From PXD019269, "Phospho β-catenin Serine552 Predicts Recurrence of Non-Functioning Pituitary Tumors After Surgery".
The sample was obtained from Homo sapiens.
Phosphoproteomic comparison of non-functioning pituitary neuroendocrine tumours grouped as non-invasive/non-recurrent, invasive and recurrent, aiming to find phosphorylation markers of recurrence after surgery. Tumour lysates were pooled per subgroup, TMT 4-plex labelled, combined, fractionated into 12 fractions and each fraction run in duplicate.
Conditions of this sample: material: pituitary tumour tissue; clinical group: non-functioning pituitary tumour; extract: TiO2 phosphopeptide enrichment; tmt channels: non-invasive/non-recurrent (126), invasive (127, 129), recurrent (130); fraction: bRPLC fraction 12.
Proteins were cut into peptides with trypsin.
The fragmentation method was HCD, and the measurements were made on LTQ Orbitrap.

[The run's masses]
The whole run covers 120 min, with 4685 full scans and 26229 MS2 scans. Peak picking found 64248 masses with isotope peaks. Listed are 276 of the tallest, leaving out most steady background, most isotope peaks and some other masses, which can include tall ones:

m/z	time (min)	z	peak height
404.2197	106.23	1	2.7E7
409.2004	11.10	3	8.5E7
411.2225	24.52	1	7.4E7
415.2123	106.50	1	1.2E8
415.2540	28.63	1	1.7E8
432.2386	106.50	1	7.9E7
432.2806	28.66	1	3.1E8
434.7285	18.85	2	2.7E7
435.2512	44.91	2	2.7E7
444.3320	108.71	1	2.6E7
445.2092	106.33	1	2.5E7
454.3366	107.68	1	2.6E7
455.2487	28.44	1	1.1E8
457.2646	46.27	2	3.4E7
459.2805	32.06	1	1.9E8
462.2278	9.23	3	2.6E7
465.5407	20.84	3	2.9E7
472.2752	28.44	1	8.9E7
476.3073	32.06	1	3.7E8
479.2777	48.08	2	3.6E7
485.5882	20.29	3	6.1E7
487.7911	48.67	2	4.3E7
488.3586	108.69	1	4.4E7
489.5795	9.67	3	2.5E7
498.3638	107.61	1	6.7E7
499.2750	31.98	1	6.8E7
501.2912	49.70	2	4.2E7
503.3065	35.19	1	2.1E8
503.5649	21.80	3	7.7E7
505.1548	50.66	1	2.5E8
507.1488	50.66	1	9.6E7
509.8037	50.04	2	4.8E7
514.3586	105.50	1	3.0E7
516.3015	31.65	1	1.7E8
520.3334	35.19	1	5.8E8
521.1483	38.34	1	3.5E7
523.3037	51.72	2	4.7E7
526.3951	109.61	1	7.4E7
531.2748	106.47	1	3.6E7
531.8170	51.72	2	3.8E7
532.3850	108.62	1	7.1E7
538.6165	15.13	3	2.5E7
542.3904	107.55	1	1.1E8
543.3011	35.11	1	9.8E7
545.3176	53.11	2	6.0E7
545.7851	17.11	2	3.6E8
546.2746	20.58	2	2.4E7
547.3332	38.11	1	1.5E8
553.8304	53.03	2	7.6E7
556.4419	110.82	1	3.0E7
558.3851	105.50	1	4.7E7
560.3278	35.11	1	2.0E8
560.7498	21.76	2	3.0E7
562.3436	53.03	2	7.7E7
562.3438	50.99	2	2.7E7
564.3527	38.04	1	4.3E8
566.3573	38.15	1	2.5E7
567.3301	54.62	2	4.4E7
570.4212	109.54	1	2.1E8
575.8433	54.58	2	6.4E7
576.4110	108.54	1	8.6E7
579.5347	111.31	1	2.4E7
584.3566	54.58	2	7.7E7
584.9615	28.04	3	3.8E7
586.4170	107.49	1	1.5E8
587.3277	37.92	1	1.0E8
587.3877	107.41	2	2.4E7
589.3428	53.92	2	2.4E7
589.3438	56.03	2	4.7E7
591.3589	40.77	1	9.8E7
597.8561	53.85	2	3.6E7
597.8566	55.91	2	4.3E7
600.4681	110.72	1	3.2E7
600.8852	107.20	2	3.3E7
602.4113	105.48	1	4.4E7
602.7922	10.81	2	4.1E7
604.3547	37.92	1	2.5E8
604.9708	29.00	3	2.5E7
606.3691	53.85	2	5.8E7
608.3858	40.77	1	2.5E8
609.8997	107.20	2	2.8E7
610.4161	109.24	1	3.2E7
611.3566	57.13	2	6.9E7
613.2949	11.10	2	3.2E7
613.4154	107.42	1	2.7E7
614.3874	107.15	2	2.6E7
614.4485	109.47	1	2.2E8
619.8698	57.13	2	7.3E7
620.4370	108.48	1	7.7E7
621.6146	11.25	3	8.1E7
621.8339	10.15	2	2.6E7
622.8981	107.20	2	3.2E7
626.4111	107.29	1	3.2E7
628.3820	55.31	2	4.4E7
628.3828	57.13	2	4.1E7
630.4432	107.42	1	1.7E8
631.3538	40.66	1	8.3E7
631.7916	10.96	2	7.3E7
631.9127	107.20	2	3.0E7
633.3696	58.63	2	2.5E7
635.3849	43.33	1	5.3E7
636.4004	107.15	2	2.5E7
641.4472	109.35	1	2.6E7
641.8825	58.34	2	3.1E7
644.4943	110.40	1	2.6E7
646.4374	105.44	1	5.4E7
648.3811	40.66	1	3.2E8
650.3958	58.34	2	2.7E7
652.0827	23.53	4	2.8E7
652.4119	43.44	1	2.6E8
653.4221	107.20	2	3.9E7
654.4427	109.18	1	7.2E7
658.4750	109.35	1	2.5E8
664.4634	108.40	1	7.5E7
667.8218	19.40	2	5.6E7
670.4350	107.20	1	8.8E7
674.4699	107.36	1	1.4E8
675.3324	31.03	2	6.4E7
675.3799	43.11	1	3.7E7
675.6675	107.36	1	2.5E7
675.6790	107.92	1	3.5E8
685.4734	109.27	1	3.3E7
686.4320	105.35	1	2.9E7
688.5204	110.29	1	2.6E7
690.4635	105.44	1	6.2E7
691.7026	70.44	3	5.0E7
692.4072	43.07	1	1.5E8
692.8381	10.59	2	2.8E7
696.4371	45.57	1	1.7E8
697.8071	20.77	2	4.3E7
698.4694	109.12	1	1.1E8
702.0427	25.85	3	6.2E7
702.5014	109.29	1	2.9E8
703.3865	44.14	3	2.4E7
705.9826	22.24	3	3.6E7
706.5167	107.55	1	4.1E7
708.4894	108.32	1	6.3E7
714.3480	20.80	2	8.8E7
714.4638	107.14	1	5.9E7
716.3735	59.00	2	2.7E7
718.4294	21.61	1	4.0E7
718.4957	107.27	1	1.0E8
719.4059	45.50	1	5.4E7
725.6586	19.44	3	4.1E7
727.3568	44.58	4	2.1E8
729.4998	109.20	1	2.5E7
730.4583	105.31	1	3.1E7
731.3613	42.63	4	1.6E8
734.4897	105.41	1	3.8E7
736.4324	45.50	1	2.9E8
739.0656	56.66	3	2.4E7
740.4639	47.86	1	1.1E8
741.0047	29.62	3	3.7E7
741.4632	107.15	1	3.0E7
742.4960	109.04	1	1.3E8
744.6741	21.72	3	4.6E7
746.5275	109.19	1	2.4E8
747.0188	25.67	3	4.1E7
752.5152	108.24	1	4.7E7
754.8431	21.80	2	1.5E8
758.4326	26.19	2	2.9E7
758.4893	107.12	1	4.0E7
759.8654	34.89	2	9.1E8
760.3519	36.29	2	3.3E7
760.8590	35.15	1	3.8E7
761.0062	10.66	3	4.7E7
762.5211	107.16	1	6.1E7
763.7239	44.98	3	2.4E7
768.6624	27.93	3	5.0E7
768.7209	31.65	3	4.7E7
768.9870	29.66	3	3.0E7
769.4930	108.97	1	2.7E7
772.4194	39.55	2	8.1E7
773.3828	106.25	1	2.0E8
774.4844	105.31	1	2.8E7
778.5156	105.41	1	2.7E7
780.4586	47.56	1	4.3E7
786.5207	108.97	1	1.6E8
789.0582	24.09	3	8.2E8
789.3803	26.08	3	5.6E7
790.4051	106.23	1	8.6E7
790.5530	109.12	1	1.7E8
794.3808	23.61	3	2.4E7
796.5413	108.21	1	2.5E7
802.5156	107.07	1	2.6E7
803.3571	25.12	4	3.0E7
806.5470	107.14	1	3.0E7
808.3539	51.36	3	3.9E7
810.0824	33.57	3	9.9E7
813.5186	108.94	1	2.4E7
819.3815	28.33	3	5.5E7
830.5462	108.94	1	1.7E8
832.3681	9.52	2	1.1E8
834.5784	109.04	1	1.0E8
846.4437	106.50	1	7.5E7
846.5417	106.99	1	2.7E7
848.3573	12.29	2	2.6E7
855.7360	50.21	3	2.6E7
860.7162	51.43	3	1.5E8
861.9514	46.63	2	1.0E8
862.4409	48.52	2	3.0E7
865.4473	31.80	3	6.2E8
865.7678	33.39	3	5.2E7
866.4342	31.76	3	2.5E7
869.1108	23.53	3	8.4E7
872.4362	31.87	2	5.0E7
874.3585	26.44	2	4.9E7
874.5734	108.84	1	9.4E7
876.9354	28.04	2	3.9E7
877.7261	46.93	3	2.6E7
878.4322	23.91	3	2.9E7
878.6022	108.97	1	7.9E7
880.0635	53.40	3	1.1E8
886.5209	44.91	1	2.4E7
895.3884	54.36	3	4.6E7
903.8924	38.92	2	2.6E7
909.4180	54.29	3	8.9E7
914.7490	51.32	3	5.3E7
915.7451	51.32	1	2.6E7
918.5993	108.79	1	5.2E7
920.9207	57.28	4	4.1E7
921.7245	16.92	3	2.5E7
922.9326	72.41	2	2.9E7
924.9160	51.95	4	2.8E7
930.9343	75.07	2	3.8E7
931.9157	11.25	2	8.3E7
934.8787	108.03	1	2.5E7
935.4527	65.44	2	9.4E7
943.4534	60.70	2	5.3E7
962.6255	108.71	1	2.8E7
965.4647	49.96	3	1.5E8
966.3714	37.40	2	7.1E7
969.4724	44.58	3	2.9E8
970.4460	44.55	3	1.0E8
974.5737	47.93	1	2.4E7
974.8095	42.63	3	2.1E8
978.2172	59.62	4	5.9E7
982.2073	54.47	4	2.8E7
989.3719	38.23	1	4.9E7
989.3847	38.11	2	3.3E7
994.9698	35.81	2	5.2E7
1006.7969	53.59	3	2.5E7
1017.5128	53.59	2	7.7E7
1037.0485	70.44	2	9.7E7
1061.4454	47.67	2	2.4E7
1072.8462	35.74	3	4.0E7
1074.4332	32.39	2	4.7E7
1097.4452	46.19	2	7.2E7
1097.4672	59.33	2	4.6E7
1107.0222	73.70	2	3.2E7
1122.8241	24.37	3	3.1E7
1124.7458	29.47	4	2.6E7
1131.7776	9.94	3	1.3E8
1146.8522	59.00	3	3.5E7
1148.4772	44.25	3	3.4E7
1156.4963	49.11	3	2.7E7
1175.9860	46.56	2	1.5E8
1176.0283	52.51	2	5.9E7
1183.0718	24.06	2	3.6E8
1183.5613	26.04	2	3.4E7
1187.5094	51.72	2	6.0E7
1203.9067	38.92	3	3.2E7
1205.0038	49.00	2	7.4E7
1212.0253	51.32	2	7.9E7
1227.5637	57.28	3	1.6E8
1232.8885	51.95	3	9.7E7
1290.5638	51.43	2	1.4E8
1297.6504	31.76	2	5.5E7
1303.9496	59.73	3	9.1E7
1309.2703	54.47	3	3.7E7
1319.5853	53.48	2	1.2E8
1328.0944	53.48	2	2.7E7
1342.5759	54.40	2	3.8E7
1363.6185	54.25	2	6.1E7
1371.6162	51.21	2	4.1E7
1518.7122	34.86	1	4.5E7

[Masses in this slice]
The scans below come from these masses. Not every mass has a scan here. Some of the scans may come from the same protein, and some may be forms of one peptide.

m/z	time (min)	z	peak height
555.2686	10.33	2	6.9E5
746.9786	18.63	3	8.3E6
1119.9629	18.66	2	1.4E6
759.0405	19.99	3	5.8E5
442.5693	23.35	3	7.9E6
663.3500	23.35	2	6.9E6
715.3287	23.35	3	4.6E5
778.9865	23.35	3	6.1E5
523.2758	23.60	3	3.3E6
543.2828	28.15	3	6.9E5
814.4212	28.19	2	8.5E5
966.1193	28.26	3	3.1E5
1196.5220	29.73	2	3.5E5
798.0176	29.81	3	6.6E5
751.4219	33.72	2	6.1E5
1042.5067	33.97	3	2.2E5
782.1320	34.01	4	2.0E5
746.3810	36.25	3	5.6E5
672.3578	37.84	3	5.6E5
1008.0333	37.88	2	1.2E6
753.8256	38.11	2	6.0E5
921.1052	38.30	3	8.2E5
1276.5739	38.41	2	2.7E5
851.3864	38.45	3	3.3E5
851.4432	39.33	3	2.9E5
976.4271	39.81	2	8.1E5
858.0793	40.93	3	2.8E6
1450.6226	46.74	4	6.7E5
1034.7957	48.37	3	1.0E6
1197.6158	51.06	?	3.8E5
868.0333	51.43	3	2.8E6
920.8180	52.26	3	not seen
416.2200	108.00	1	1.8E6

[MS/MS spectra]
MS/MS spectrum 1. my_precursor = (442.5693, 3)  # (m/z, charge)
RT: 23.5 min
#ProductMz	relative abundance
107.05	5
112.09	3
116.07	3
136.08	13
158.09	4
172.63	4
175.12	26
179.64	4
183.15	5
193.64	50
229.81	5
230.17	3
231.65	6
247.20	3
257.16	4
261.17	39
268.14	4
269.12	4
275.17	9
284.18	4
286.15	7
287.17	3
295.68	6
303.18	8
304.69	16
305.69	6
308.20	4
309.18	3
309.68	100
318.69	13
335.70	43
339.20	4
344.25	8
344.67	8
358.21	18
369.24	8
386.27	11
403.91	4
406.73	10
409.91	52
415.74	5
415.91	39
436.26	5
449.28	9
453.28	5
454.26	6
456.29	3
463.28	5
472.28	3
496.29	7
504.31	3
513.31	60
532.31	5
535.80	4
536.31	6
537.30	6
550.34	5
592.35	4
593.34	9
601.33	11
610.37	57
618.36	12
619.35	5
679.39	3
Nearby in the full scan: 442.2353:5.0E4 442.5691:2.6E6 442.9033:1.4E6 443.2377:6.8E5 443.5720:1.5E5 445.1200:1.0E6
Match: (tmt)-RYS(ph)PPIQR
Reliability: very high
From: Serine/arginine repetitive matrix protein 1 (SRRM1, Q8IYB3)
Ion assignments:
Imm-R-17: 112.09
Imm-Y: 136.08
y1-17: 158.09
y1: 175.12
b1^2+: 193.64
whole tag: 230.17
y4^2+: 257.16
b2^2+: 275.17
y2-17: 286.15
y2: 303.18
y5^2+: 305.69
internal-PPI: 308.20
b3-98^2+: 309.68
internal-PIQ: 339.20
b4-98^2+: 358.21
b1: 386.27
b5-98^2+: 406.73
precursor-98^3+: 409.91
internal-PPIQ: 436.26
b6-98^2+: 463.28
y4-17: 496.29
y4: 513.31
b2-17: 532.31
y5-17: 593.34
y5: 610.37
b3-98: 618.36
y6-98: 679.39

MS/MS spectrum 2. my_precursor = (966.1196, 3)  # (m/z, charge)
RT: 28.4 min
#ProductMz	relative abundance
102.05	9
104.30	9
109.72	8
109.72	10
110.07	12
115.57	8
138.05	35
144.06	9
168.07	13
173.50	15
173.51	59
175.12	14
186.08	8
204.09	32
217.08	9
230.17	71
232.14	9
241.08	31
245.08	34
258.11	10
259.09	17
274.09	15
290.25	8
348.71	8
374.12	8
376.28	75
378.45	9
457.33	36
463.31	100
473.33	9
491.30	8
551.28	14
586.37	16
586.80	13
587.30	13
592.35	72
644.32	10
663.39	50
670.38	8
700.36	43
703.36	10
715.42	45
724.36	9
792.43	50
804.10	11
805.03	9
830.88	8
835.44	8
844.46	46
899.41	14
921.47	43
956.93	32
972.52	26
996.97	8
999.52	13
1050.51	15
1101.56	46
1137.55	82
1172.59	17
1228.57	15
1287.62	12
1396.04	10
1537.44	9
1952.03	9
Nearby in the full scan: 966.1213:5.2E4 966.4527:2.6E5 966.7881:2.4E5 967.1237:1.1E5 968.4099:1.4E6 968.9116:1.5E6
Match: K(tmt)VEEEQEADEEDVSEEEAESK(tmt)
Reliability: very high
From: Thioredoxin-related transmembrane protein 1 (TMX1, Q9H3N1)
Ion assignments:
Imm-E: 102.05
internal-SE: 217.08
whole tag: 230.17
internal-EE-18: 241.08
internal-DE: 245.08
internal-EQ: 258.11
internal-EE: 259.09
internal-DEE: 374.12
y1: 376.28
b2: 457.33
y2: 463.31
b7^2+: 551.28
b3: 586.37
b8^2+: 586.80
b8^2+ iso1: 587.30
y3: 592.35
b9^2+: 644.32
y4: 663.39
b4: 715.42
y5: 792.43
b5: 844.46
y6: 921.47
b6: 972.52
y7: 1050.51
b7: 1101.56
y8: 1137.55
b8: 1172.59
b9: 1287.62

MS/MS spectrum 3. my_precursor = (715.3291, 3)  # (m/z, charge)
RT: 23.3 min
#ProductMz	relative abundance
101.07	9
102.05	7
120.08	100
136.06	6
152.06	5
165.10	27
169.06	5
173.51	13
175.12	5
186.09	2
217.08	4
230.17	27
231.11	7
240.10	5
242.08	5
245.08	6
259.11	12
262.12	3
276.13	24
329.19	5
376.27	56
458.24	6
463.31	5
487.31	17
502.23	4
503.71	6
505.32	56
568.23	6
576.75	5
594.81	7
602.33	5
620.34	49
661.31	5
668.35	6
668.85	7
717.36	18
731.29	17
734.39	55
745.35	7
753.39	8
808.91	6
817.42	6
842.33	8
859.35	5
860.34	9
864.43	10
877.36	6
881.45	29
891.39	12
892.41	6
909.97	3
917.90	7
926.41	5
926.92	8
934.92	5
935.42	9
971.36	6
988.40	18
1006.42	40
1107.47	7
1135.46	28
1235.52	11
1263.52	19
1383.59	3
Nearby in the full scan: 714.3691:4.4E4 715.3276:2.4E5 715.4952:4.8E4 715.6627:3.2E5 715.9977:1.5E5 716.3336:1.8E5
Match: FQNDRTEDEQFNDEK(tmt)
Reliability: very high
From: Calcium-binding protein 39 (CAB39, Q9Y376)
Ion assignments:
Imm-Q: 101.07
Imm-E: 102.05
Imm-F: 120.08
internal-ED-28: 217.08
whole tag: 230.17
internal-ED: 245.08
b2-17: 259.11
internal-FN: 262.12
b2: 276.13
y1: 376.27
y2-18: 487.31
internal-DRTE: 502.23
b8^2+: 503.71
y2: 505.32
b9^2+: 568.23
y3-18: 602.33
y3: 620.34
b5: 661.31
y4-17: 717.36
y4: 734.39
y5-17: 864.43
y5: 881.45
b7: 891.39
y13-17^2+: 926.41
y13-17^2+ iso1: 926.92
y13^2+: 934.92
y13^2+ iso1: 935.42
b8: 1006.42
a9: 1107.47
b9: 1135.46
a10: 1235.52
b10: 1263.52

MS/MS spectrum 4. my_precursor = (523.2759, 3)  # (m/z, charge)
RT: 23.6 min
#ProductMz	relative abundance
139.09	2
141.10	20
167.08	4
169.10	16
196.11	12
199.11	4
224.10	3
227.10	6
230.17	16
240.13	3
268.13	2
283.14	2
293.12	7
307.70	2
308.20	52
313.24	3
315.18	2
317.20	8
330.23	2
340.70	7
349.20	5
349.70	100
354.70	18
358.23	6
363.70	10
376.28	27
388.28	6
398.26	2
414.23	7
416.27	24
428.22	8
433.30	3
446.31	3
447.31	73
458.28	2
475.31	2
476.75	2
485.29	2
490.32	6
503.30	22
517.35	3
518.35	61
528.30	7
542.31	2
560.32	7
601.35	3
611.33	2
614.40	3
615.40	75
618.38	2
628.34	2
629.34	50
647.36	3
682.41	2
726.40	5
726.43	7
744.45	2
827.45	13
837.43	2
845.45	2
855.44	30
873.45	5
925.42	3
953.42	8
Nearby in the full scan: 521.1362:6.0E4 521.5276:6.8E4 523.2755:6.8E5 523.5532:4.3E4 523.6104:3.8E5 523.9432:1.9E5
Match: (tmt)-SVSGS(ph)PEPAAK(tmt)
Reliability: very high
From: Serine/arginine repetitive matrix protein 1 (SRRM1, Q8IYB3)
Ion assignments:
internal-PA-28: 141.10
internal-PA: 169.10
internal-PE-28: 199.11
internal-PE: 227.10
whole tag: 230.17
internal-PAA: 240.13
y4^2+: 308.20
b1: 317.20
y1: 376.28
a2: 388.28
b2-18: 398.26
b2: 416.27
y2: 447.31
a3: 475.31
b3-18: 485.29
b3: 503.30
y3: 518.35
b4-18: 542.31
b4: 560.32
y4: 615.40
b5-98: 629.34
b6-98: 726.40
y5-18: 726.43
y5: 744.45
b7-98: 855.44
a7: 925.42
b7: 953.42

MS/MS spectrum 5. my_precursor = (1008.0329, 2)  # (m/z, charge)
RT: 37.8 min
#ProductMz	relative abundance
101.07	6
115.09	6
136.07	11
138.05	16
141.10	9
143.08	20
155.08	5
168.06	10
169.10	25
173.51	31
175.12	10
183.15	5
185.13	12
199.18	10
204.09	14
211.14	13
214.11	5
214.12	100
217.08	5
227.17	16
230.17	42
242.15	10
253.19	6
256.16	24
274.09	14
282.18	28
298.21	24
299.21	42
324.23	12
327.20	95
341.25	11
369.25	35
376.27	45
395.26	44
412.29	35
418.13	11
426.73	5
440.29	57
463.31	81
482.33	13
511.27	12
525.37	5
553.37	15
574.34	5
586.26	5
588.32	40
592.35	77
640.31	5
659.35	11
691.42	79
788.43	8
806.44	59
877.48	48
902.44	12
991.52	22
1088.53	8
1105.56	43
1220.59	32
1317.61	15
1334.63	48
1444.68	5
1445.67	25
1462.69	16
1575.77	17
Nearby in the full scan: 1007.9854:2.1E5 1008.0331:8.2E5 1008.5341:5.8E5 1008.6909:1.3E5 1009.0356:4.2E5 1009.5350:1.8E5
Match: AAALLLQNDNNADVESK(tmt)
Reliability: very high
From: Ankyrin-3 (ANK3, Q12955)
Ion assignments:
Imm-Q: 101.07
a2: 115.09
b2: 143.08
internal-AL: 185.13
internal-LL-28: 199.18
b3: 214.12
internal-ES: 217.08
internal-LL: 227.17
whole tag: 230.17
internal-LQ: 242.15
internal-AAL: 256.16
internal-ALL: 298.21
a4: 299.21
b4: 327.20
internal-AALL: 369.25
y1: 376.27
a5: 412.29
b5: 440.29
y2: 463.31
a6: 525.37
b6: 553.37
y3-18: 574.34
y3: 592.35
y4: 691.42
y5-18: 788.43
y5: 806.44
y6: 877.48
y7: 991.52
y8-17: 1088.53
y8: 1105.56
y9: 1220.59
y10-17: 1317.61
y10: 1334.63
y11-18: 1444.68
y11-17: 1445.67
y11: 1462.69
y12: 1575.77

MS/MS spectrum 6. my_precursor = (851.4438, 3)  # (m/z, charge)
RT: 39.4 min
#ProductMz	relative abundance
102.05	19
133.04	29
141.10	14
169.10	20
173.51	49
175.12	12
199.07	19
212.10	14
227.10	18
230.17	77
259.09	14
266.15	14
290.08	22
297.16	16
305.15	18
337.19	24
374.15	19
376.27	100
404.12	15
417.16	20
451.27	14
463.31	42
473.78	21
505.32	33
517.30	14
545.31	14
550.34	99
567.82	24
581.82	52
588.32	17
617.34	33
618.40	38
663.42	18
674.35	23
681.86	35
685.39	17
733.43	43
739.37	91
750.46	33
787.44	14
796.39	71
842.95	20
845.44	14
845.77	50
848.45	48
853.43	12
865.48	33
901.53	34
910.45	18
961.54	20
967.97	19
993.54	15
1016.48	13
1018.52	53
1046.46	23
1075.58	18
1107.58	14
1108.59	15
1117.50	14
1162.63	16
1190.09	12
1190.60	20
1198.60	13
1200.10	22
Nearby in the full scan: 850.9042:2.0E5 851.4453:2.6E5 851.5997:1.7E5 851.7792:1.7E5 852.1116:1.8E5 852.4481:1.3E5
Match: (tmt)-K(tmt)ETESEAEDNLDDLEK(tmt)
Reliability: very high
From: Serine/arginine repetitive matrix protein 1 (SRRM1, Q8IYB3)
Ion assignments:
Imm-E: 102.05
whole tag: 230.17
y1: 376.27
internal-ESEA: 417.16
b4^2+: 473.78
y2: 505.32
b5^2+: 517.30
b6^2+: 581.82
b7^2+: 617.34
y3: 618.40
b8^2+: 681.86
y4: 733.43
b9^2+: 739.37
b10^2+: 796.39
precursor-18^3+: 845.44
precursor-17^3+: 845.77
y5: 848.45
b12^2+: 910.45
y6: 961.54
b13^2+: 967.97
y7: 1075.58
b6: 1162.63
y8: 1190.60

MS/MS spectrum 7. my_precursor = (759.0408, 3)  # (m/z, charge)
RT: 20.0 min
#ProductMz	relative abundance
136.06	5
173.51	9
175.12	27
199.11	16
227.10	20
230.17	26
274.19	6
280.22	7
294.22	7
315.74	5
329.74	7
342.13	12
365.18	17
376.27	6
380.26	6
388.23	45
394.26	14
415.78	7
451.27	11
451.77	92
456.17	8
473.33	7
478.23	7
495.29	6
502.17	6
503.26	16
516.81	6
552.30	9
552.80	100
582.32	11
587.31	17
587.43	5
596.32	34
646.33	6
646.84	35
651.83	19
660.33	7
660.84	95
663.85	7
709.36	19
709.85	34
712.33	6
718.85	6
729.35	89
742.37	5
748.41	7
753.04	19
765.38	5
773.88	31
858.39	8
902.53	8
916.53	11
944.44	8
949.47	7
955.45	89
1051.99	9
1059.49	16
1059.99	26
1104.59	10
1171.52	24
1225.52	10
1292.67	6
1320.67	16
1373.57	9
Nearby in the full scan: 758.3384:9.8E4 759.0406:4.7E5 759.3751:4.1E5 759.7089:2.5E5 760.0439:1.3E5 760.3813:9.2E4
Match: (tmt)-K(tmt)AEDSDSEPEPEDNVR
Reliability: very high
From: 5'-3' exoribonuclease 2 (XRN2, Q9H0D6)
Ion assignments:
y1: 175.12
internal-EP-28: 199.11
internal-EP: 227.10
whole tag: 230.17
y2: 274.19
b1^2+: 294.22
b2^2+: 329.74
internal-PED: 342.13
y6^2+: 365.18
y3: 388.23
b3^2+: 394.26
b4^2+: 451.77
internal-PEDN: 456.17
y8^2+: 478.23
b5^2+: 495.29
y4: 503.26
b6^2+: 552.80
b7-18^2+: 587.31
b1: 587.43
b7^2+: 596.32
b8-18^2+: 651.83
b8^2+: 660.84
b9^2+: 709.36
y6-17: 712.33
y6: 729.35
precursor-18^3+: 753.04
b10^2+: 773.88
y7: 858.39
b4: 902.53
b13^2+: 944.44
y8: 955.45
b6: 1104.59
y10: 1171.52
a8: 1292.67
b8: 1320.67
y12: 1373.57

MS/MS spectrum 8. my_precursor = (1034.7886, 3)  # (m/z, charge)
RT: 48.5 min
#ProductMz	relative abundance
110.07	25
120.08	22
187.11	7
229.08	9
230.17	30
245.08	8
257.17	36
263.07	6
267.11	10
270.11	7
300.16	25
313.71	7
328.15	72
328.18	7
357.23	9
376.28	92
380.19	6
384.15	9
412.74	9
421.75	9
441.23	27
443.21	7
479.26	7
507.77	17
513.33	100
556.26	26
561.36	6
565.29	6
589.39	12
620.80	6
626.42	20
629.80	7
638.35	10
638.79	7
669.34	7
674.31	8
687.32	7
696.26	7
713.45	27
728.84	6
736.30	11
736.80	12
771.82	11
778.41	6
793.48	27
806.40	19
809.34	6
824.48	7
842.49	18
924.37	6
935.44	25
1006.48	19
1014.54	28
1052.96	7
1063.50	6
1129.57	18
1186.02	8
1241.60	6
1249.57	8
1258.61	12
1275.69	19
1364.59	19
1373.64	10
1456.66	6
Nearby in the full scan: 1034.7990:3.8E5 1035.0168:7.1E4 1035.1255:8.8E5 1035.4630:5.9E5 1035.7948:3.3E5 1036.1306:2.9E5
Match: (ac)-ADVLDLHEAGGEDFAM(ox)DEDGDESIHK(tmt)
Reliability: very high
From: RNA-binding protein 8A (RBM8A, Q9Y5S9)
Ion assignments:
Imm-H: 110.07
Imm-F: 120.08
b2: 229.08
whole tag: 230.17
internal-ED: 245.08
y2^2+: 257.17
internal-M(ox)D: 263.07
internal-HE: 267.11
a3: 300.16
y3^2+: 313.71
b3: 328.15
y4^2+: 357.23
y1: 376.28
internal-LHE: 380.19
y5-18^2+: 412.74
y5^2+: 421.75
b4: 441.23
internal-DVLD: 443.21
y6^2+: 479.26
y7^2+: 507.77
y2: 513.33
b5: 556.26
y8^2+: 565.29
y9-18^2+: 620.80
y3: 626.42
b6: 669.34
y10^2+: 687.32
y4: 713.45
a7: 778.41
b7: 806.40
y5-18: 824.48
y5: 842.49
b8: 935.44
b9: 1006.48
y7: 1014.54
b10: 1063.50
y8: 1129.57
b12: 1249.57
y9: 1258.61
b13: 1364.59
y10: 1373.64
y11-64: 1456.66

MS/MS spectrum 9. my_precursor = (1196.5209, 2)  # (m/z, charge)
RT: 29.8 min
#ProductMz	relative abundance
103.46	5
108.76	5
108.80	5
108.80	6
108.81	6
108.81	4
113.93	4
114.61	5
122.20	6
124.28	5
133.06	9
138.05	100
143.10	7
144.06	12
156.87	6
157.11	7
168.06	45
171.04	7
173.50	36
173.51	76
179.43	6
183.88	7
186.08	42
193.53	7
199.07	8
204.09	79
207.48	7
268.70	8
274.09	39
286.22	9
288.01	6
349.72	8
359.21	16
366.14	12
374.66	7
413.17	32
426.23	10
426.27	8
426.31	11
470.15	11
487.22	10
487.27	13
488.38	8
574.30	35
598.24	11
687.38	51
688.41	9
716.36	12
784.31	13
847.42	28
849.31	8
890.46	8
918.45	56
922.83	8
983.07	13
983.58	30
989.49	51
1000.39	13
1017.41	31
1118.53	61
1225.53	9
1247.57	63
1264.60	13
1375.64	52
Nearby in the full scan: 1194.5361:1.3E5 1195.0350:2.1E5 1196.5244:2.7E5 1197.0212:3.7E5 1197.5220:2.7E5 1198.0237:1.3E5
Match: (tmt)-EQSIC(cam)AAEEQPAEDGQGETN
Reliability: very high
From: Translocation protein SEC63 homolog (SEC63, Q9UGP8)
Ion assignments:
y1: 133.06
b1: 359.21
internal-PAED: 413.17
b2: 487.27
b3: 574.30
internal-PAEDGQ: 598.24
b4: 687.38
b5: 847.42
y8: 849.31
a6: 890.46
b6: 918.45
b7: 989.49
y10-17: 1000.39
y10: 1017.41
b8: 1118.53
b9: 1247.57
b10: 1375.64

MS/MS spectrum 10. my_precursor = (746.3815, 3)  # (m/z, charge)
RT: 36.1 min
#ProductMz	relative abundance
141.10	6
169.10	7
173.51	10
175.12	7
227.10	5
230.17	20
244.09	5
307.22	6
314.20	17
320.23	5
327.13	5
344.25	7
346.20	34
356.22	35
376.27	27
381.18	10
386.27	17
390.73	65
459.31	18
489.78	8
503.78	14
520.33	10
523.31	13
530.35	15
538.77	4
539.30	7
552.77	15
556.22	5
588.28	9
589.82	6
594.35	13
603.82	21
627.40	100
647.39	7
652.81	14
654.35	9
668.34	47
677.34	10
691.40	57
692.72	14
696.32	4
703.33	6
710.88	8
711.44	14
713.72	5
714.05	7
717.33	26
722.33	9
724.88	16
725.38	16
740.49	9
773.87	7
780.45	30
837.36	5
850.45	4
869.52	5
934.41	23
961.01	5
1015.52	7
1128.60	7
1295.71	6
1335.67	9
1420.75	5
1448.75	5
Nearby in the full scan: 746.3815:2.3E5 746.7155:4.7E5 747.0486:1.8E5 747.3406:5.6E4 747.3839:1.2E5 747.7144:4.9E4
Match: (tmt)-RPLDS(ph)PEAEELPAM(ox)K(tmt)
Reliability: very high
From: Transcription initiation factor TFIID subunit 3 (TAF3, Q5VWG9)
Ion assignments:
internal-PA-28: 141.10
internal-PA: 169.10
internal-PE: 227.10
whole tag: 230.17
y4-64^2+: 314.20
y4^2+: 346.20
b4^2+: 356.22
y1: 376.27
b1: 386.27
b5-98^2+: 390.73
y2-64: 459.31
b7-98^2+: 503.78
y2: 523.31
y3-64: 530.35
b8-98^2+: 539.30
b7^2+: 552.77
internal-PEAEE: 556.22
b8^2+: 588.28
y3: 594.35
b9-98^2+: 603.82
y4-64: 627.40
b9^2+: 652.81
b10-98^2+: 668.34
y4: 691.40
b4: 711.44
precursor-98^3+: 713.72
precursor-98^3+ iso1: 714.05
b10^2+: 717.33
b11-98^2+: 724.88
b11-98^2+ iso1: 725.38
y5-64: 740.49
b11^2+: 773.87
b5-98: 780.45
y6-64: 869.52
y10-64: 1295.71
b10-98: 1335.67
b11-98: 1448.75

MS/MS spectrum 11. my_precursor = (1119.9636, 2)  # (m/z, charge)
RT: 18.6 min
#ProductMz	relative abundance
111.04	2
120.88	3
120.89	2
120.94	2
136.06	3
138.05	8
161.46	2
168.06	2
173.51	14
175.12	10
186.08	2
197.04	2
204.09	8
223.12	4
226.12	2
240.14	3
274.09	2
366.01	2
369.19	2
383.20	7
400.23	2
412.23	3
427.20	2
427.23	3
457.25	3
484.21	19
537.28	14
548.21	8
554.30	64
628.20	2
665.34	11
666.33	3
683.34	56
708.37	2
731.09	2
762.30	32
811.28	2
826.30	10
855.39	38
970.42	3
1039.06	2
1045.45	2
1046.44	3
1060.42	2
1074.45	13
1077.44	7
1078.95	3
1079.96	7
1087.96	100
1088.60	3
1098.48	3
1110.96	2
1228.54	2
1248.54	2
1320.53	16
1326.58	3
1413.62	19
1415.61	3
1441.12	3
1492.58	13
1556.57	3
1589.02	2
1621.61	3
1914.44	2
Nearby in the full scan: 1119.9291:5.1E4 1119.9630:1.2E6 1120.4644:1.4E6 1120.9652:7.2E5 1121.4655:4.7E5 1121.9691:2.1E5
Match: M(ox)REDYDSVEQDGDEPGPQR
Reliability: very high
From: RNA-binding protein 8A (RBM8A, Q9Y5S9)
Ion assignments:
y1: 175.12
internal-PQ: 226.12
b2-64: 240.14
b3-64: 369.19
y3-17: 383.20
y3: 400.23
y4: 457.25
b4-64: 484.21
y5-17: 537.28
b4: 548.21
y5: 554.30
y6-18: 665.34
y6: 683.34
b6-64: 762.30
b6: 826.30
y8: 855.39
y9: 970.42
y18^2+: 1046.44
b9-64: 1077.44
precursor-64^2+: 1087.96
y10: 1098.48
precursor-18^2+: 1110.96
b11-64: 1320.53
y12: 1326.58
y13: 1413.62
b13-64: 1492.58
b13: 1556.57
b14-64: 1621.61

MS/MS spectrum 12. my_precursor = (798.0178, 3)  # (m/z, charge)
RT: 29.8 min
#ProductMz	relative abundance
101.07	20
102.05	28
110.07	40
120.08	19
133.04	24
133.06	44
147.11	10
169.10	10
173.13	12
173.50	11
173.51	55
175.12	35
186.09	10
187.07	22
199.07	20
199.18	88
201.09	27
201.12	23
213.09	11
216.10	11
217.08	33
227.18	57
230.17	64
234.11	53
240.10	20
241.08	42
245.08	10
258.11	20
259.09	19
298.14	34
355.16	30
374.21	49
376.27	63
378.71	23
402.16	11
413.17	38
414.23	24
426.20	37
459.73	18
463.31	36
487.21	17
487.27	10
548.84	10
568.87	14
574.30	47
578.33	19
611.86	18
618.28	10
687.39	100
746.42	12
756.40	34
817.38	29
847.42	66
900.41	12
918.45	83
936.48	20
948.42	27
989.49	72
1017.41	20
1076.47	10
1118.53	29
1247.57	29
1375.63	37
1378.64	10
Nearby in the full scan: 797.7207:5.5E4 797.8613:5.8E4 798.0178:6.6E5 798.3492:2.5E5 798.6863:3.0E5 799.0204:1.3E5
The same neutral mass as scan 9, at another charge and at about the same time. The peaks in common include that scan's b5, b6, b7, b8, b9, b10, y1 and y10.
Match: (tmt)-EQSIC(cam)AAEEQPAEDGQGETN
Reliability: very high
From: Translocation protein SEC63 homolog (SEC63, Q9UGP8)
Ion assignments:
Imm-Q: 101.07
Imm-E: 102.05
Imm-C(cam): 133.04
y1: 133.06
y2-18: 216.10
y2-17: 217.08
whole tag: 230.17
y2: 234.11
internal-PAE: 298.14
internal-EQP: 355.16
y4-18: 402.16
internal-PAED: 413.17
internal-EQPA: 426.20
b2: 487.27
b3: 574.30
b4: 687.39
b5: 847.42
b6: 918.45
b7: 989.49
y10: 1017.41
b8: 1118.53
b9: 1247.57
b10: 1375.63

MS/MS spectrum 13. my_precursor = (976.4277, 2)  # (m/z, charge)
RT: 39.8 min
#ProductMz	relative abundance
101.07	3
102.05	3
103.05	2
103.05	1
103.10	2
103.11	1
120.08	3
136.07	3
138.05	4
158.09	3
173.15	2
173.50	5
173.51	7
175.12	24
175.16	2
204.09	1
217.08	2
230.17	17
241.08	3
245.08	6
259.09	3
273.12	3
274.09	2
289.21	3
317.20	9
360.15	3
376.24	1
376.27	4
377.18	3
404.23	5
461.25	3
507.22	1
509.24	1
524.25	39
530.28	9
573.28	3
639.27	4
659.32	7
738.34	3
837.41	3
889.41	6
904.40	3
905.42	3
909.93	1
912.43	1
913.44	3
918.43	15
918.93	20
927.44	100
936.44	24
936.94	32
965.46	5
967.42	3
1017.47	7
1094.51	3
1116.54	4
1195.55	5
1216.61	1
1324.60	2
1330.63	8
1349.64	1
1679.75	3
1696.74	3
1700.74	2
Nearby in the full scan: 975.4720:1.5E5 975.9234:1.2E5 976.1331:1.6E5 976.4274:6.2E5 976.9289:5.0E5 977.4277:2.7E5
Match: (tmt)-SSGS(ph)ETEQVVDFSDR
Reliability: very high
From: Histone acetyltransferase KAT7 (KAT7, O95251)
Ion assignments:
Imm-Q: 101.07
Imm-E: 102.05
Imm-F: 120.08
y1-17: 158.09
y1: 175.12
whole tag: 230.17
y2-17: 273.12
a1: 289.21
b1: 317.20
y3-17: 360.15
a2: 376.24
y3: 377.18
b2: 404.23
b3: 461.25
y4-17: 507.22
y4: 524.25
b4-98: 530.28
y5: 639.27
b5-98: 659.32
y6: 738.34
y7: 837.41
b7-98: 889.41
precursor-98^2+: 927.44
y8: 965.46
precursor-18^2+: 967.42
b8-98: 1017.47
y9: 1094.51
b9-98: 1116.54
y10: 1195.55
y11: 1324.60
b11-98: 1330.63
b14-98: 1679.75

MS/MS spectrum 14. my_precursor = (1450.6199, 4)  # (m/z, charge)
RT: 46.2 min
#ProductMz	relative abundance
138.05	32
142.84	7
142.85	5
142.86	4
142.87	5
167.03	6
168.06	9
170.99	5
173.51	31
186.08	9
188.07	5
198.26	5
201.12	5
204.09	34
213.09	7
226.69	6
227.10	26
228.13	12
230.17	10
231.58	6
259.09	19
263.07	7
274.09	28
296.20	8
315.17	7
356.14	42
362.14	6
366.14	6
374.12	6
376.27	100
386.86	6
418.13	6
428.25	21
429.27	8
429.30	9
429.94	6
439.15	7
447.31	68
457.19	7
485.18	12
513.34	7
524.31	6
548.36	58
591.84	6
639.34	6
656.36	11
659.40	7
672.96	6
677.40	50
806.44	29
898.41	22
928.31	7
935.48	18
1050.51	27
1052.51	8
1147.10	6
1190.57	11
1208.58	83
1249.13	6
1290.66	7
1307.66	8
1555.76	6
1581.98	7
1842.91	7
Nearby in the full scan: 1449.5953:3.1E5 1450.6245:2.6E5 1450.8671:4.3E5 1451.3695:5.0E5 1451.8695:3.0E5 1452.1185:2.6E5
Match: not identified

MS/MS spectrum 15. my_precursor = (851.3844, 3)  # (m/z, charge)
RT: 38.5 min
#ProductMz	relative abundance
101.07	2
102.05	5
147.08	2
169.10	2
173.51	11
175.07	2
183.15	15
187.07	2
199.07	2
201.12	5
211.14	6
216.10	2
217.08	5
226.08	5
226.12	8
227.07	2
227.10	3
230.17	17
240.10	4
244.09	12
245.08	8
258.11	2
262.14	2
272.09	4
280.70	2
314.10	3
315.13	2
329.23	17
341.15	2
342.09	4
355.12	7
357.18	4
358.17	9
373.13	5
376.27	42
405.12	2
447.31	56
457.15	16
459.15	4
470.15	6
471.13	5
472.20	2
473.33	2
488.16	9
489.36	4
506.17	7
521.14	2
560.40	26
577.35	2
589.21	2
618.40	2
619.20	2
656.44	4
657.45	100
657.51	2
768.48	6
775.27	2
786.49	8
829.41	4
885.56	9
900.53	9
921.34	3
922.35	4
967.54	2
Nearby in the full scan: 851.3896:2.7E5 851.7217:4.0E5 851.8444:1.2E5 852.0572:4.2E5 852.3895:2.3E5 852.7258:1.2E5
Match: SSDDTTDAQMDEQDLNEPLAK(tmt)
Reliability: very high
From: Sarcolemmal membrane-associated protein (SLMAP, Q14BN4)
Ion assignments:
Imm-Q: 101.07
Imm-E: 102.05
a2: 147.08
b2: 175.07
internal-PL-28: 183.15
internal-DA: 187.07
internal-DT-18: 199.07
internal-PL: 211.14
internal-QD-28: 216.10
internal-DT: 217.08
internal-DE-18: 227.07
internal-EP: 227.10
whole tag: 230.17
internal-EQ-18: 240.10
internal-QD: 244.09
internal-DE: 245.08
internal-EQ: 258.11
b3-18: 272.09
y3^2+: 280.70
internal-DAQ: 315.13
y4^2+: 329.23
internal-NEP: 341.15
internal-DEQ-18: 355.12
internal-QDL: 357.18
internal-DEQ: 373.13
y1: 376.27
b4: 405.12
y2: 447.31
internal-DLNE: 472.20
b5-18: 488.16
b5: 506.17
y3: 560.40
b6-18: 589.21
y4: 657.45
y5-18: 768.48
b8-18: 775.27
y5: 786.49
y6: 900.53
b9: 921.34
b9 iso1: 922.35

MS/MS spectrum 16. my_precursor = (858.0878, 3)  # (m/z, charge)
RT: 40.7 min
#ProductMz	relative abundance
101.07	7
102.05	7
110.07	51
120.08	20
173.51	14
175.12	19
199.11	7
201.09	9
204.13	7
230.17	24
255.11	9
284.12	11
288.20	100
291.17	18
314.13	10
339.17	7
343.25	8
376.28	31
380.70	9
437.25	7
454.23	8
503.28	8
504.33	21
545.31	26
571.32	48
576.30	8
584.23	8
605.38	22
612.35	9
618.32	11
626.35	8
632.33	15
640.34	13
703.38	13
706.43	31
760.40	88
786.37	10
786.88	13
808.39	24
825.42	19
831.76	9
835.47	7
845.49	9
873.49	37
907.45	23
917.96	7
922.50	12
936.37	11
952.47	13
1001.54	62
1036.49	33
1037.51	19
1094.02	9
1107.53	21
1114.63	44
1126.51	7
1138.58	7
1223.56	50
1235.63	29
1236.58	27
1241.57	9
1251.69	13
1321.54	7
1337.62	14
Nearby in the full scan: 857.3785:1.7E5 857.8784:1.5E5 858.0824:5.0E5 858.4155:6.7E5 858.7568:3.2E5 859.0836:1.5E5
Match: (tmt)-IC(cam)EQFEAETPTDSETTQK(tmt)
Reliability: very high
From: Peroxisomal biogenesis factor 19 (PEX19, P40855)
Ion assignments:
Imm-Q: 101.07
Imm-E: 102.05
Imm-F: 120.08
whole tag: 230.17
internal-PTD: 314.13
b1: 343.25
y1: 376.28
b2: 503.28
y2: 504.33
y3: 605.38
y9^2+: 618.32
b3: 632.33
y4: 706.43
y5: 835.47
b5: 907.45
y6: 922.50
b6: 1036.49
b7: 1107.53
y8: 1138.58
y9: 1235.63
b8: 1236.58
b9: 1337.62

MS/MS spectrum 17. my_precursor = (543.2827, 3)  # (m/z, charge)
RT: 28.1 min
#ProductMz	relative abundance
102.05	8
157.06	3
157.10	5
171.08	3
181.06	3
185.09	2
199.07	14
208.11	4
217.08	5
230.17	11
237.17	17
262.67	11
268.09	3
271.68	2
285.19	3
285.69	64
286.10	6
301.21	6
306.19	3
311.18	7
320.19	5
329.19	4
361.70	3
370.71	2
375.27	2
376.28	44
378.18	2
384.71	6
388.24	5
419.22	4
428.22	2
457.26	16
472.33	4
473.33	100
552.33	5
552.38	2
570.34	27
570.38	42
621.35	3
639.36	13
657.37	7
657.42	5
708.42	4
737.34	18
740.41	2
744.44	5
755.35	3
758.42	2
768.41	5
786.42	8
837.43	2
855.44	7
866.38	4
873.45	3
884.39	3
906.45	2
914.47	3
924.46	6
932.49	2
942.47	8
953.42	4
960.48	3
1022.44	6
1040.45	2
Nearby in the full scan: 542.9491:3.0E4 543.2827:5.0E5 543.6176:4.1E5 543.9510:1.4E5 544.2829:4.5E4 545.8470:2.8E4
Match: (tmt)-ASS(ph)LSESSPPK(tmt)
Reliability: very high
From: LIM domain and actin-binding protein 1 (LIMA1, Q9UHB6)
Ion assignments:
Imm-E: 102.05
internal-SP-28: 157.10
internal-SP: 185.09
internal-SE-18: 199.07
internal-SE: 217.08
whole tag: 230.17
y2^2+: 237.17
y3^2+: 285.69
b1: 301.21
y1: 376.28
b2: 388.24
b3-98: 457.26
y2: 473.33
b4-98: 570.34
y3: 570.38
b5-98: 657.37
y4: 657.42
b5-18: 737.34
y5: 744.44
b5: 755.35
b6-98: 786.42
b6-18: 866.38
b7-98: 873.45
b6: 884.39
b7-18: 953.42
b8-98: 960.48
b8-18: 1040.45

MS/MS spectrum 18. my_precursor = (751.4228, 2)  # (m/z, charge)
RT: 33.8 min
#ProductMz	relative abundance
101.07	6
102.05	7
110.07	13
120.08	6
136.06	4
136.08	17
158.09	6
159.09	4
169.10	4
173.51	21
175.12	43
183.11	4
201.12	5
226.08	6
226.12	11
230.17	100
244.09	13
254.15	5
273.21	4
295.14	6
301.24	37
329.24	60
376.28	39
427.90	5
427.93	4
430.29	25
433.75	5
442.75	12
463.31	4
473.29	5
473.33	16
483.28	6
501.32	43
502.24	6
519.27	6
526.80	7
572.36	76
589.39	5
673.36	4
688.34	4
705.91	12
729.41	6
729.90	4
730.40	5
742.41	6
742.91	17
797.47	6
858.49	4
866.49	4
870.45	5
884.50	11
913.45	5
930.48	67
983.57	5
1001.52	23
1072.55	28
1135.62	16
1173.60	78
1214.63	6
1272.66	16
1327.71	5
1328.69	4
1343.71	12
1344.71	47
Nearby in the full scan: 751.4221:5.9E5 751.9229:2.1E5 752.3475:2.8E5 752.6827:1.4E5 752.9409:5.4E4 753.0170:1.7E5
Match: (tmt)-VTAAPQSVC(cam)ALR
Reliability: very high
From: Alpha-2-macroglobulin (A2M, P01023)
Ion assignments:
Imm-Q: 101.07
y1-17: 158.09
internal-AP: 169.10
y1: 175.12
internal-PQ: 226.12
whole tag: 230.17
a1: 301.24
b1: 329.24
b2: 430.29
a3: 473.33
b3: 501.32
y4-17: 502.24
y4: 519.27
b4: 572.36
y6-17: 688.34
precursor-18^2+: 742.41
precursor-17^2+: 742.91
b6: 797.47
b7-18: 866.49
b7: 884.50
y8-17: 913.45
y8: 930.48
b8: 983.57
y9: 1001.52
y10: 1072.55
y11: 1173.60
b10: 1214.63

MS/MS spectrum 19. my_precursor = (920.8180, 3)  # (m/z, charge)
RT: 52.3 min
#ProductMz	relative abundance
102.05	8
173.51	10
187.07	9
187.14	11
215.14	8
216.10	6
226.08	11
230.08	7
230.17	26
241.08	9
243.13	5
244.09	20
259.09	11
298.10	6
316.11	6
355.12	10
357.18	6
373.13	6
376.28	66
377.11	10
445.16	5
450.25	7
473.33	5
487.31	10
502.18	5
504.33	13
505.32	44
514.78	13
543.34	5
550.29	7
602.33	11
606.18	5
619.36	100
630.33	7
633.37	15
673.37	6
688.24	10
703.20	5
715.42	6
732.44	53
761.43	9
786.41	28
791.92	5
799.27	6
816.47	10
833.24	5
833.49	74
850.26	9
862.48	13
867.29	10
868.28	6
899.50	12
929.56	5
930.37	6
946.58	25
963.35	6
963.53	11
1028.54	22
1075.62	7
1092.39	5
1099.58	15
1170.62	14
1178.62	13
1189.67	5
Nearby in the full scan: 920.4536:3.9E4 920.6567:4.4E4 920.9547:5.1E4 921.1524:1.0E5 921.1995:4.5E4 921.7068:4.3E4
Match: (tmt)-ALENELEAAQGNLSQTTQEQK(tmt)
Reliability: very high
From: Cingulin-like protein 1 (CGNL1, Q0VF96)
Ion assignments:
Imm-E: 102.05
whole tag: 230.17
internal-ENE-18: 355.12
internal-LEN: 357.18
internal-ENE: 373.13
y1: 376.28
y2-17: 487.31
y2: 504.33
b3: 543.34
y3: 633.37
y4: 761.43
b5: 786.41
y5: 862.48
b6: 899.50
y6: 963.53
b7: 1028.54
b8: 1099.58
b9: 1170.62
y8: 1178.62

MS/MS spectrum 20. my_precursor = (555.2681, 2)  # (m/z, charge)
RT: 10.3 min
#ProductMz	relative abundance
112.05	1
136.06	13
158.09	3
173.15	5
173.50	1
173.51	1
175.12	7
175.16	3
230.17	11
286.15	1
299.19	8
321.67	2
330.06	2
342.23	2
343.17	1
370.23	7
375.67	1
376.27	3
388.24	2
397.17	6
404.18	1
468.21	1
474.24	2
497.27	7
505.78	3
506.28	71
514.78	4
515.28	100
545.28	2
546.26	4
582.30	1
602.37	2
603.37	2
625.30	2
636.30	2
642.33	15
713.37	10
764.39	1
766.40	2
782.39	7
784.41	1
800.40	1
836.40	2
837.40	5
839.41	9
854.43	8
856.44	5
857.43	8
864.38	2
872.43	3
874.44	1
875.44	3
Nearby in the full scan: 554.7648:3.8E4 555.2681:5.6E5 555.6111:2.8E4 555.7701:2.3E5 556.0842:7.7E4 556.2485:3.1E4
Match: (tmt)-S(ph)APAGGGGAR
Reliability: very high
From: Protein phosphatase 1 regulatory subunit 3E (PPP1R3E, Q9H7J1)
Ion assignments:
y1-17: 158.09
y1: 175.12
whole tag: 230.17
y3-17: 286.15
y8^2+: 321.67
y4-17: 343.17
b2-98: 370.23
b1: 397.17
b2: 468.21
y6: 474.24
precursor-98^2+: 506.28
y7: 545.28
precursor-18^2+: 546.26
y8-17: 625.30
b4: 636.30
y8: 642.33
y9: 713.37
b8-98: 766.40
b8: 864.38

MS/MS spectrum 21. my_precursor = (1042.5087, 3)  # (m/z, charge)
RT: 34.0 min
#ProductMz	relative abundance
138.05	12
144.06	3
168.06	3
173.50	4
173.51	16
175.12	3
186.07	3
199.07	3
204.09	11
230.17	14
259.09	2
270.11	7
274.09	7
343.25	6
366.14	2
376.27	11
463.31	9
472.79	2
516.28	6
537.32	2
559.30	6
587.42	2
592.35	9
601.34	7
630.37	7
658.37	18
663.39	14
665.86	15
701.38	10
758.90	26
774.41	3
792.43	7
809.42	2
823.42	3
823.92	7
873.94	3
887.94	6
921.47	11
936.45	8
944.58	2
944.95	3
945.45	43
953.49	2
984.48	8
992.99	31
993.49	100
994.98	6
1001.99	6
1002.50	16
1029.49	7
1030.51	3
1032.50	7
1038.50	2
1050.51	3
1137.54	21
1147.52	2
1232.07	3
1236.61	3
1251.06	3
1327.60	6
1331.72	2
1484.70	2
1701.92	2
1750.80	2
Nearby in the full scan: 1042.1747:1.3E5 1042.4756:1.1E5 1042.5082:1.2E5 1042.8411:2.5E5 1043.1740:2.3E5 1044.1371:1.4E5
Against scan 2, this peptide measures about 229.17 Da heavier. Shared peaks include that scan's y1, y2, y3, y4, y5, y6, y7 and y8. Shifted by that mass, divided by the ion's charge: scan 2's b4 to 944.58, b7^2+ to 665.86, b8^2+ to 701.38, b9^2+ to 758.90.
Match: (tmt)-K(tmt)VEEEQEADEEDVSEEEAESK(tmt)
Reliability: very high
From: Thioredoxin-related transmembrane protein 1 (TMX1, Q9H3N1)
Ion assignments:
whole tag: 230.17
internal-EE: 259.09
y1: 376.27
y2: 463.31
b4^2+: 472.79
b5^2+: 537.32
b1: 587.42
y3: 592.35
b6^2+: 601.34
y4: 663.39
b7^2+: 665.86
b8^2+: 701.38
b9^2+: 758.90
y5-18: 774.41
y5: 792.43
b10^2+: 823.42
b11^2+: 887.94
y6: 921.47
b12-18^2+: 936.45
b4: 944.58
b12^2+: 945.45
b13^2+: 994.98
b14-18^2+: 1029.49
y7-18: 1032.50
b14^2+: 1038.50
y7: 1050.51
y8: 1137.54
b17^2+: 1232.07
y9: 1236.61

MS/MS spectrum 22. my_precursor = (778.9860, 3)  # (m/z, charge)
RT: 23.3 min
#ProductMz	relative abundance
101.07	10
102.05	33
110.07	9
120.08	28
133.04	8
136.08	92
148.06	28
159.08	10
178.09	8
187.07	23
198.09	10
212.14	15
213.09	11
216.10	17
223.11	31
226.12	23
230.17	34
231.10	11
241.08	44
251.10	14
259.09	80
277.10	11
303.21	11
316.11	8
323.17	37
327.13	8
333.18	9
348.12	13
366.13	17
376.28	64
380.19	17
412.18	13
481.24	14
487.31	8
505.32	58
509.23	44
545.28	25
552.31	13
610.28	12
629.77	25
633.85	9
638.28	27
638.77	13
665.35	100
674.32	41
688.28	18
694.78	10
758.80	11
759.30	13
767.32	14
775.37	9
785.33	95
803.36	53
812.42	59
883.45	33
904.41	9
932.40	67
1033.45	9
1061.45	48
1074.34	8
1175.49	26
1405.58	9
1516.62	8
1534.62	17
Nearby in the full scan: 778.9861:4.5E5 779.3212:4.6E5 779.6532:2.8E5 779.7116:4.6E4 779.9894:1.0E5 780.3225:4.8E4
Match: YSDASDC(cam)HGEDSQAFC(cam)EK(tmt)
Reliability: high
From: Alpha-2-macroglobulin (A2M, P01023)
Ion assignments:
Imm-Q: 101.07
Imm-E: 102.05
Imm-H: 110.07
Imm-F: 120.08
Imm-C(cam): 133.04
Imm-Y: 136.08
a2: 223.11
whole tag: 230.17
b2: 251.10
y3^2+: 333.18
b3-18: 348.12
b3: 366.13
y1: 376.28
y2-18: 487.31
y2: 505.32
y3: 665.35
y4: 812.42
y5: 883.45

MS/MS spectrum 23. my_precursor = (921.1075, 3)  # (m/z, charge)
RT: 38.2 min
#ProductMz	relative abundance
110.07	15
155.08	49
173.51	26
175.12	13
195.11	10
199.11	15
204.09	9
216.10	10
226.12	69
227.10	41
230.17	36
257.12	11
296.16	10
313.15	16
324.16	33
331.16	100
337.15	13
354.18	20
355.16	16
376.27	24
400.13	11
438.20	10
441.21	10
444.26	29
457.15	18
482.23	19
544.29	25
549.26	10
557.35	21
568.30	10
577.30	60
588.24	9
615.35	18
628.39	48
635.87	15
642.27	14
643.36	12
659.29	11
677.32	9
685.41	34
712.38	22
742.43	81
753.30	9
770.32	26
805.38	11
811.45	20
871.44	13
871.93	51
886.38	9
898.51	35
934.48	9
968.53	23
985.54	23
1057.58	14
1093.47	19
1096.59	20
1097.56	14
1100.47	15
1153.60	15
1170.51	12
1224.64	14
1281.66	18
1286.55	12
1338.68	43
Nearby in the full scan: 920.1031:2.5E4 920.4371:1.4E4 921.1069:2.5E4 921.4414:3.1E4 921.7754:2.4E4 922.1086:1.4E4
Match: (tmt)-VDLAGGPEQGAGGPPEPQQQC(cam)QPGAS
Reliability: very high
From: G-protein-signaling modulator 1 (GPSM1, Q86YR5)
Ion assignments:
y3-18: 216.10
internal-PGA: 226.12
whole tag: 230.17
internal-QGA: 257.12
y4-18: 313.15
internal-PPE: 324.16
y4: 331.16
internal-PEQ-18: 337.15
internal-PQQ: 354.18
internal-PEQ: 355.16
y5-18: 441.21
b2: 444.26
internal-PQQQ: 482.23
internal-PPEPQ: 549.26
b3: 557.35
b4: 628.39
internal-PQQQC(cam): 642.27
internal-PPEPQQ: 677.32
b5: 685.41
b6: 742.43
internal-PQQQC(cam)Q: 770.32
b8: 968.53
b9: 1096.59
y10: 1100.47
b10: 1153.60
b11: 1224.64
b12: 1281.66
b13: 1338.68

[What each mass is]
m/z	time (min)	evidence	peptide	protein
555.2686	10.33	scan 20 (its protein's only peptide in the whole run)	(tmt)-S(ph)APAGGGGAR	PPP1R3E (rests on one peptide)
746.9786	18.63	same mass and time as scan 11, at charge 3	M(ox)REDYDSVEQDGDEPGPQR	RBM8A
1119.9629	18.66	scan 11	M(ox)REDYDSVEQDGDEPGPQR	RBM8A
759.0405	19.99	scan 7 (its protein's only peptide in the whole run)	(tmt)-K(tmt)AEDSDSEPEPEDNVR	XRN2 (rests on one peptide)
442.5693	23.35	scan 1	(tmt)-RYS(ph)PPIQR	SRRM1
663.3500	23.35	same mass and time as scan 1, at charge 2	(tmt)-RYS(ph)PPIQR	SRRM1
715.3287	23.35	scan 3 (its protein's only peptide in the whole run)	FQNDRTEDEQFNDEK(tmt)	CAB39 (rests on one peptide)
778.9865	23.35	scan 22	YSDASDC(cam)HGEDSQAFC(cam)EK(tmt)	A2M
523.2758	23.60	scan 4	(tmt)-SVSGS(ph)PEPAAK(tmt)	SRRM1
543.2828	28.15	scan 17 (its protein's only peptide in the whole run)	(tmt)-ASS(ph)LSESSPPK(tmt)	LIMA1 (rests on one peptide)
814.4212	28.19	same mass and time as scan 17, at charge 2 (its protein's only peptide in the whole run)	(tmt)-ASS(ph)LSESSPPK(tmt)	LIMA1 (rests on one peptide)
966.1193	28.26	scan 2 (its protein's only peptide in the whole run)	K(tmt)VEEEQEADEEDVSEEEAESK(tmt)	TMX1 (rests on one peptide)
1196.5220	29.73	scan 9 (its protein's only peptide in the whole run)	(tmt)-EQSIC(cam)AAEEQPAEDGQGETN	SEC63 (rests on one peptide)
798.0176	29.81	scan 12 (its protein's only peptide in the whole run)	(tmt)-EQSIC(cam)AAEEQPAEDGQGETN	SEC63 (rests on one peptide)
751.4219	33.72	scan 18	(tmt)-VTAAPQSVC(cam)ALR	A2M
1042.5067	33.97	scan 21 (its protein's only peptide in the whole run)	(tmt)-K(tmt)VEEEQEADEEDVSEEEAESK(tmt)	TMX1 (rests on one peptide)
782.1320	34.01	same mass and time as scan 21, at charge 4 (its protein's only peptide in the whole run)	(tmt)-K(tmt)VEEEQEADEEDVSEEEAESK(tmt)	TMX1 (rests on one peptide)
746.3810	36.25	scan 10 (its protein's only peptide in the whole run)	(tmt)-RPLDS(ph)PEAEELPAM(ox)K(tmt)	TAF3 (rests on one peptide)
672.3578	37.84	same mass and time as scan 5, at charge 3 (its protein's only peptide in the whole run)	AAALLLQNDNNADVESK(tmt)	ANK3 (rests on one peptide)
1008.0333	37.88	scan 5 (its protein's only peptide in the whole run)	AAALLLQNDNNADVESK(tmt)	ANK3 (rests on one peptide)
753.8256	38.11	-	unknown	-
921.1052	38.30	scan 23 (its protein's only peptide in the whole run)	(tmt)-VDLAGGPEQGAGGPPEPQQQC(cam)QPGAS	GPSM1 (rests on one peptide)
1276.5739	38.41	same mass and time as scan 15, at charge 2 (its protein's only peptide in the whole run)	SSDDTTDAQMDEQDLNEPLAK(tmt)	SLMAP (rests on one peptide)
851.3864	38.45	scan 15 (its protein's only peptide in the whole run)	SSDDTTDAQMDEQDLNEPLAK(tmt)	SLMAP (rests on one peptide)
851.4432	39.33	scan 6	(tmt)-K(tmt)ETESEAEDNLDDLEK(tmt)	SRRM1
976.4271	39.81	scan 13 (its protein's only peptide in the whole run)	(tmt)-SSGS(ph)ETEQVVDFSDR	KAT7 (rests on one peptide)
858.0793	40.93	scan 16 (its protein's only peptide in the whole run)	(tmt)-IC(cam)EQFEAETPTDSETTQK(tmt)	PEX19 (rests on one peptide)
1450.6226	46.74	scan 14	unknown	-
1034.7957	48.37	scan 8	(ac)-ADVLDLHEAGGEDFAM(ox)DEDGDESIHK(tmt)	RBM8A
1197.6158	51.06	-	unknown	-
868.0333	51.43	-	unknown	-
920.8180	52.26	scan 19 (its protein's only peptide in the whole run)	(tmt)-ALENELEAAQGNLSQTTQEQK(tmt)	CGNL1 (rests on one peptide)
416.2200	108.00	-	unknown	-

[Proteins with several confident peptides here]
- Scans 1, 4 and 6: 3 peptides of Serine/arginine repetitive matrix protein 1 (SRRM1, Q8IYB3). These scans cover residues 595-602, 752-762 and 870-885 of its 904 residues.
- Scans 8 and 11: 2 peptides of RNA-binding protein 8A (RBM8A, Q9Y5S9). These scans cover residues 2-27 and 50-68 of its 174 residues.
- Scans 18 and 22: 2 peptides of Alpha-2-macroglobulin (A2M, P01023). These scans cover residues 272-289 and 587-598 of its 1474 residues.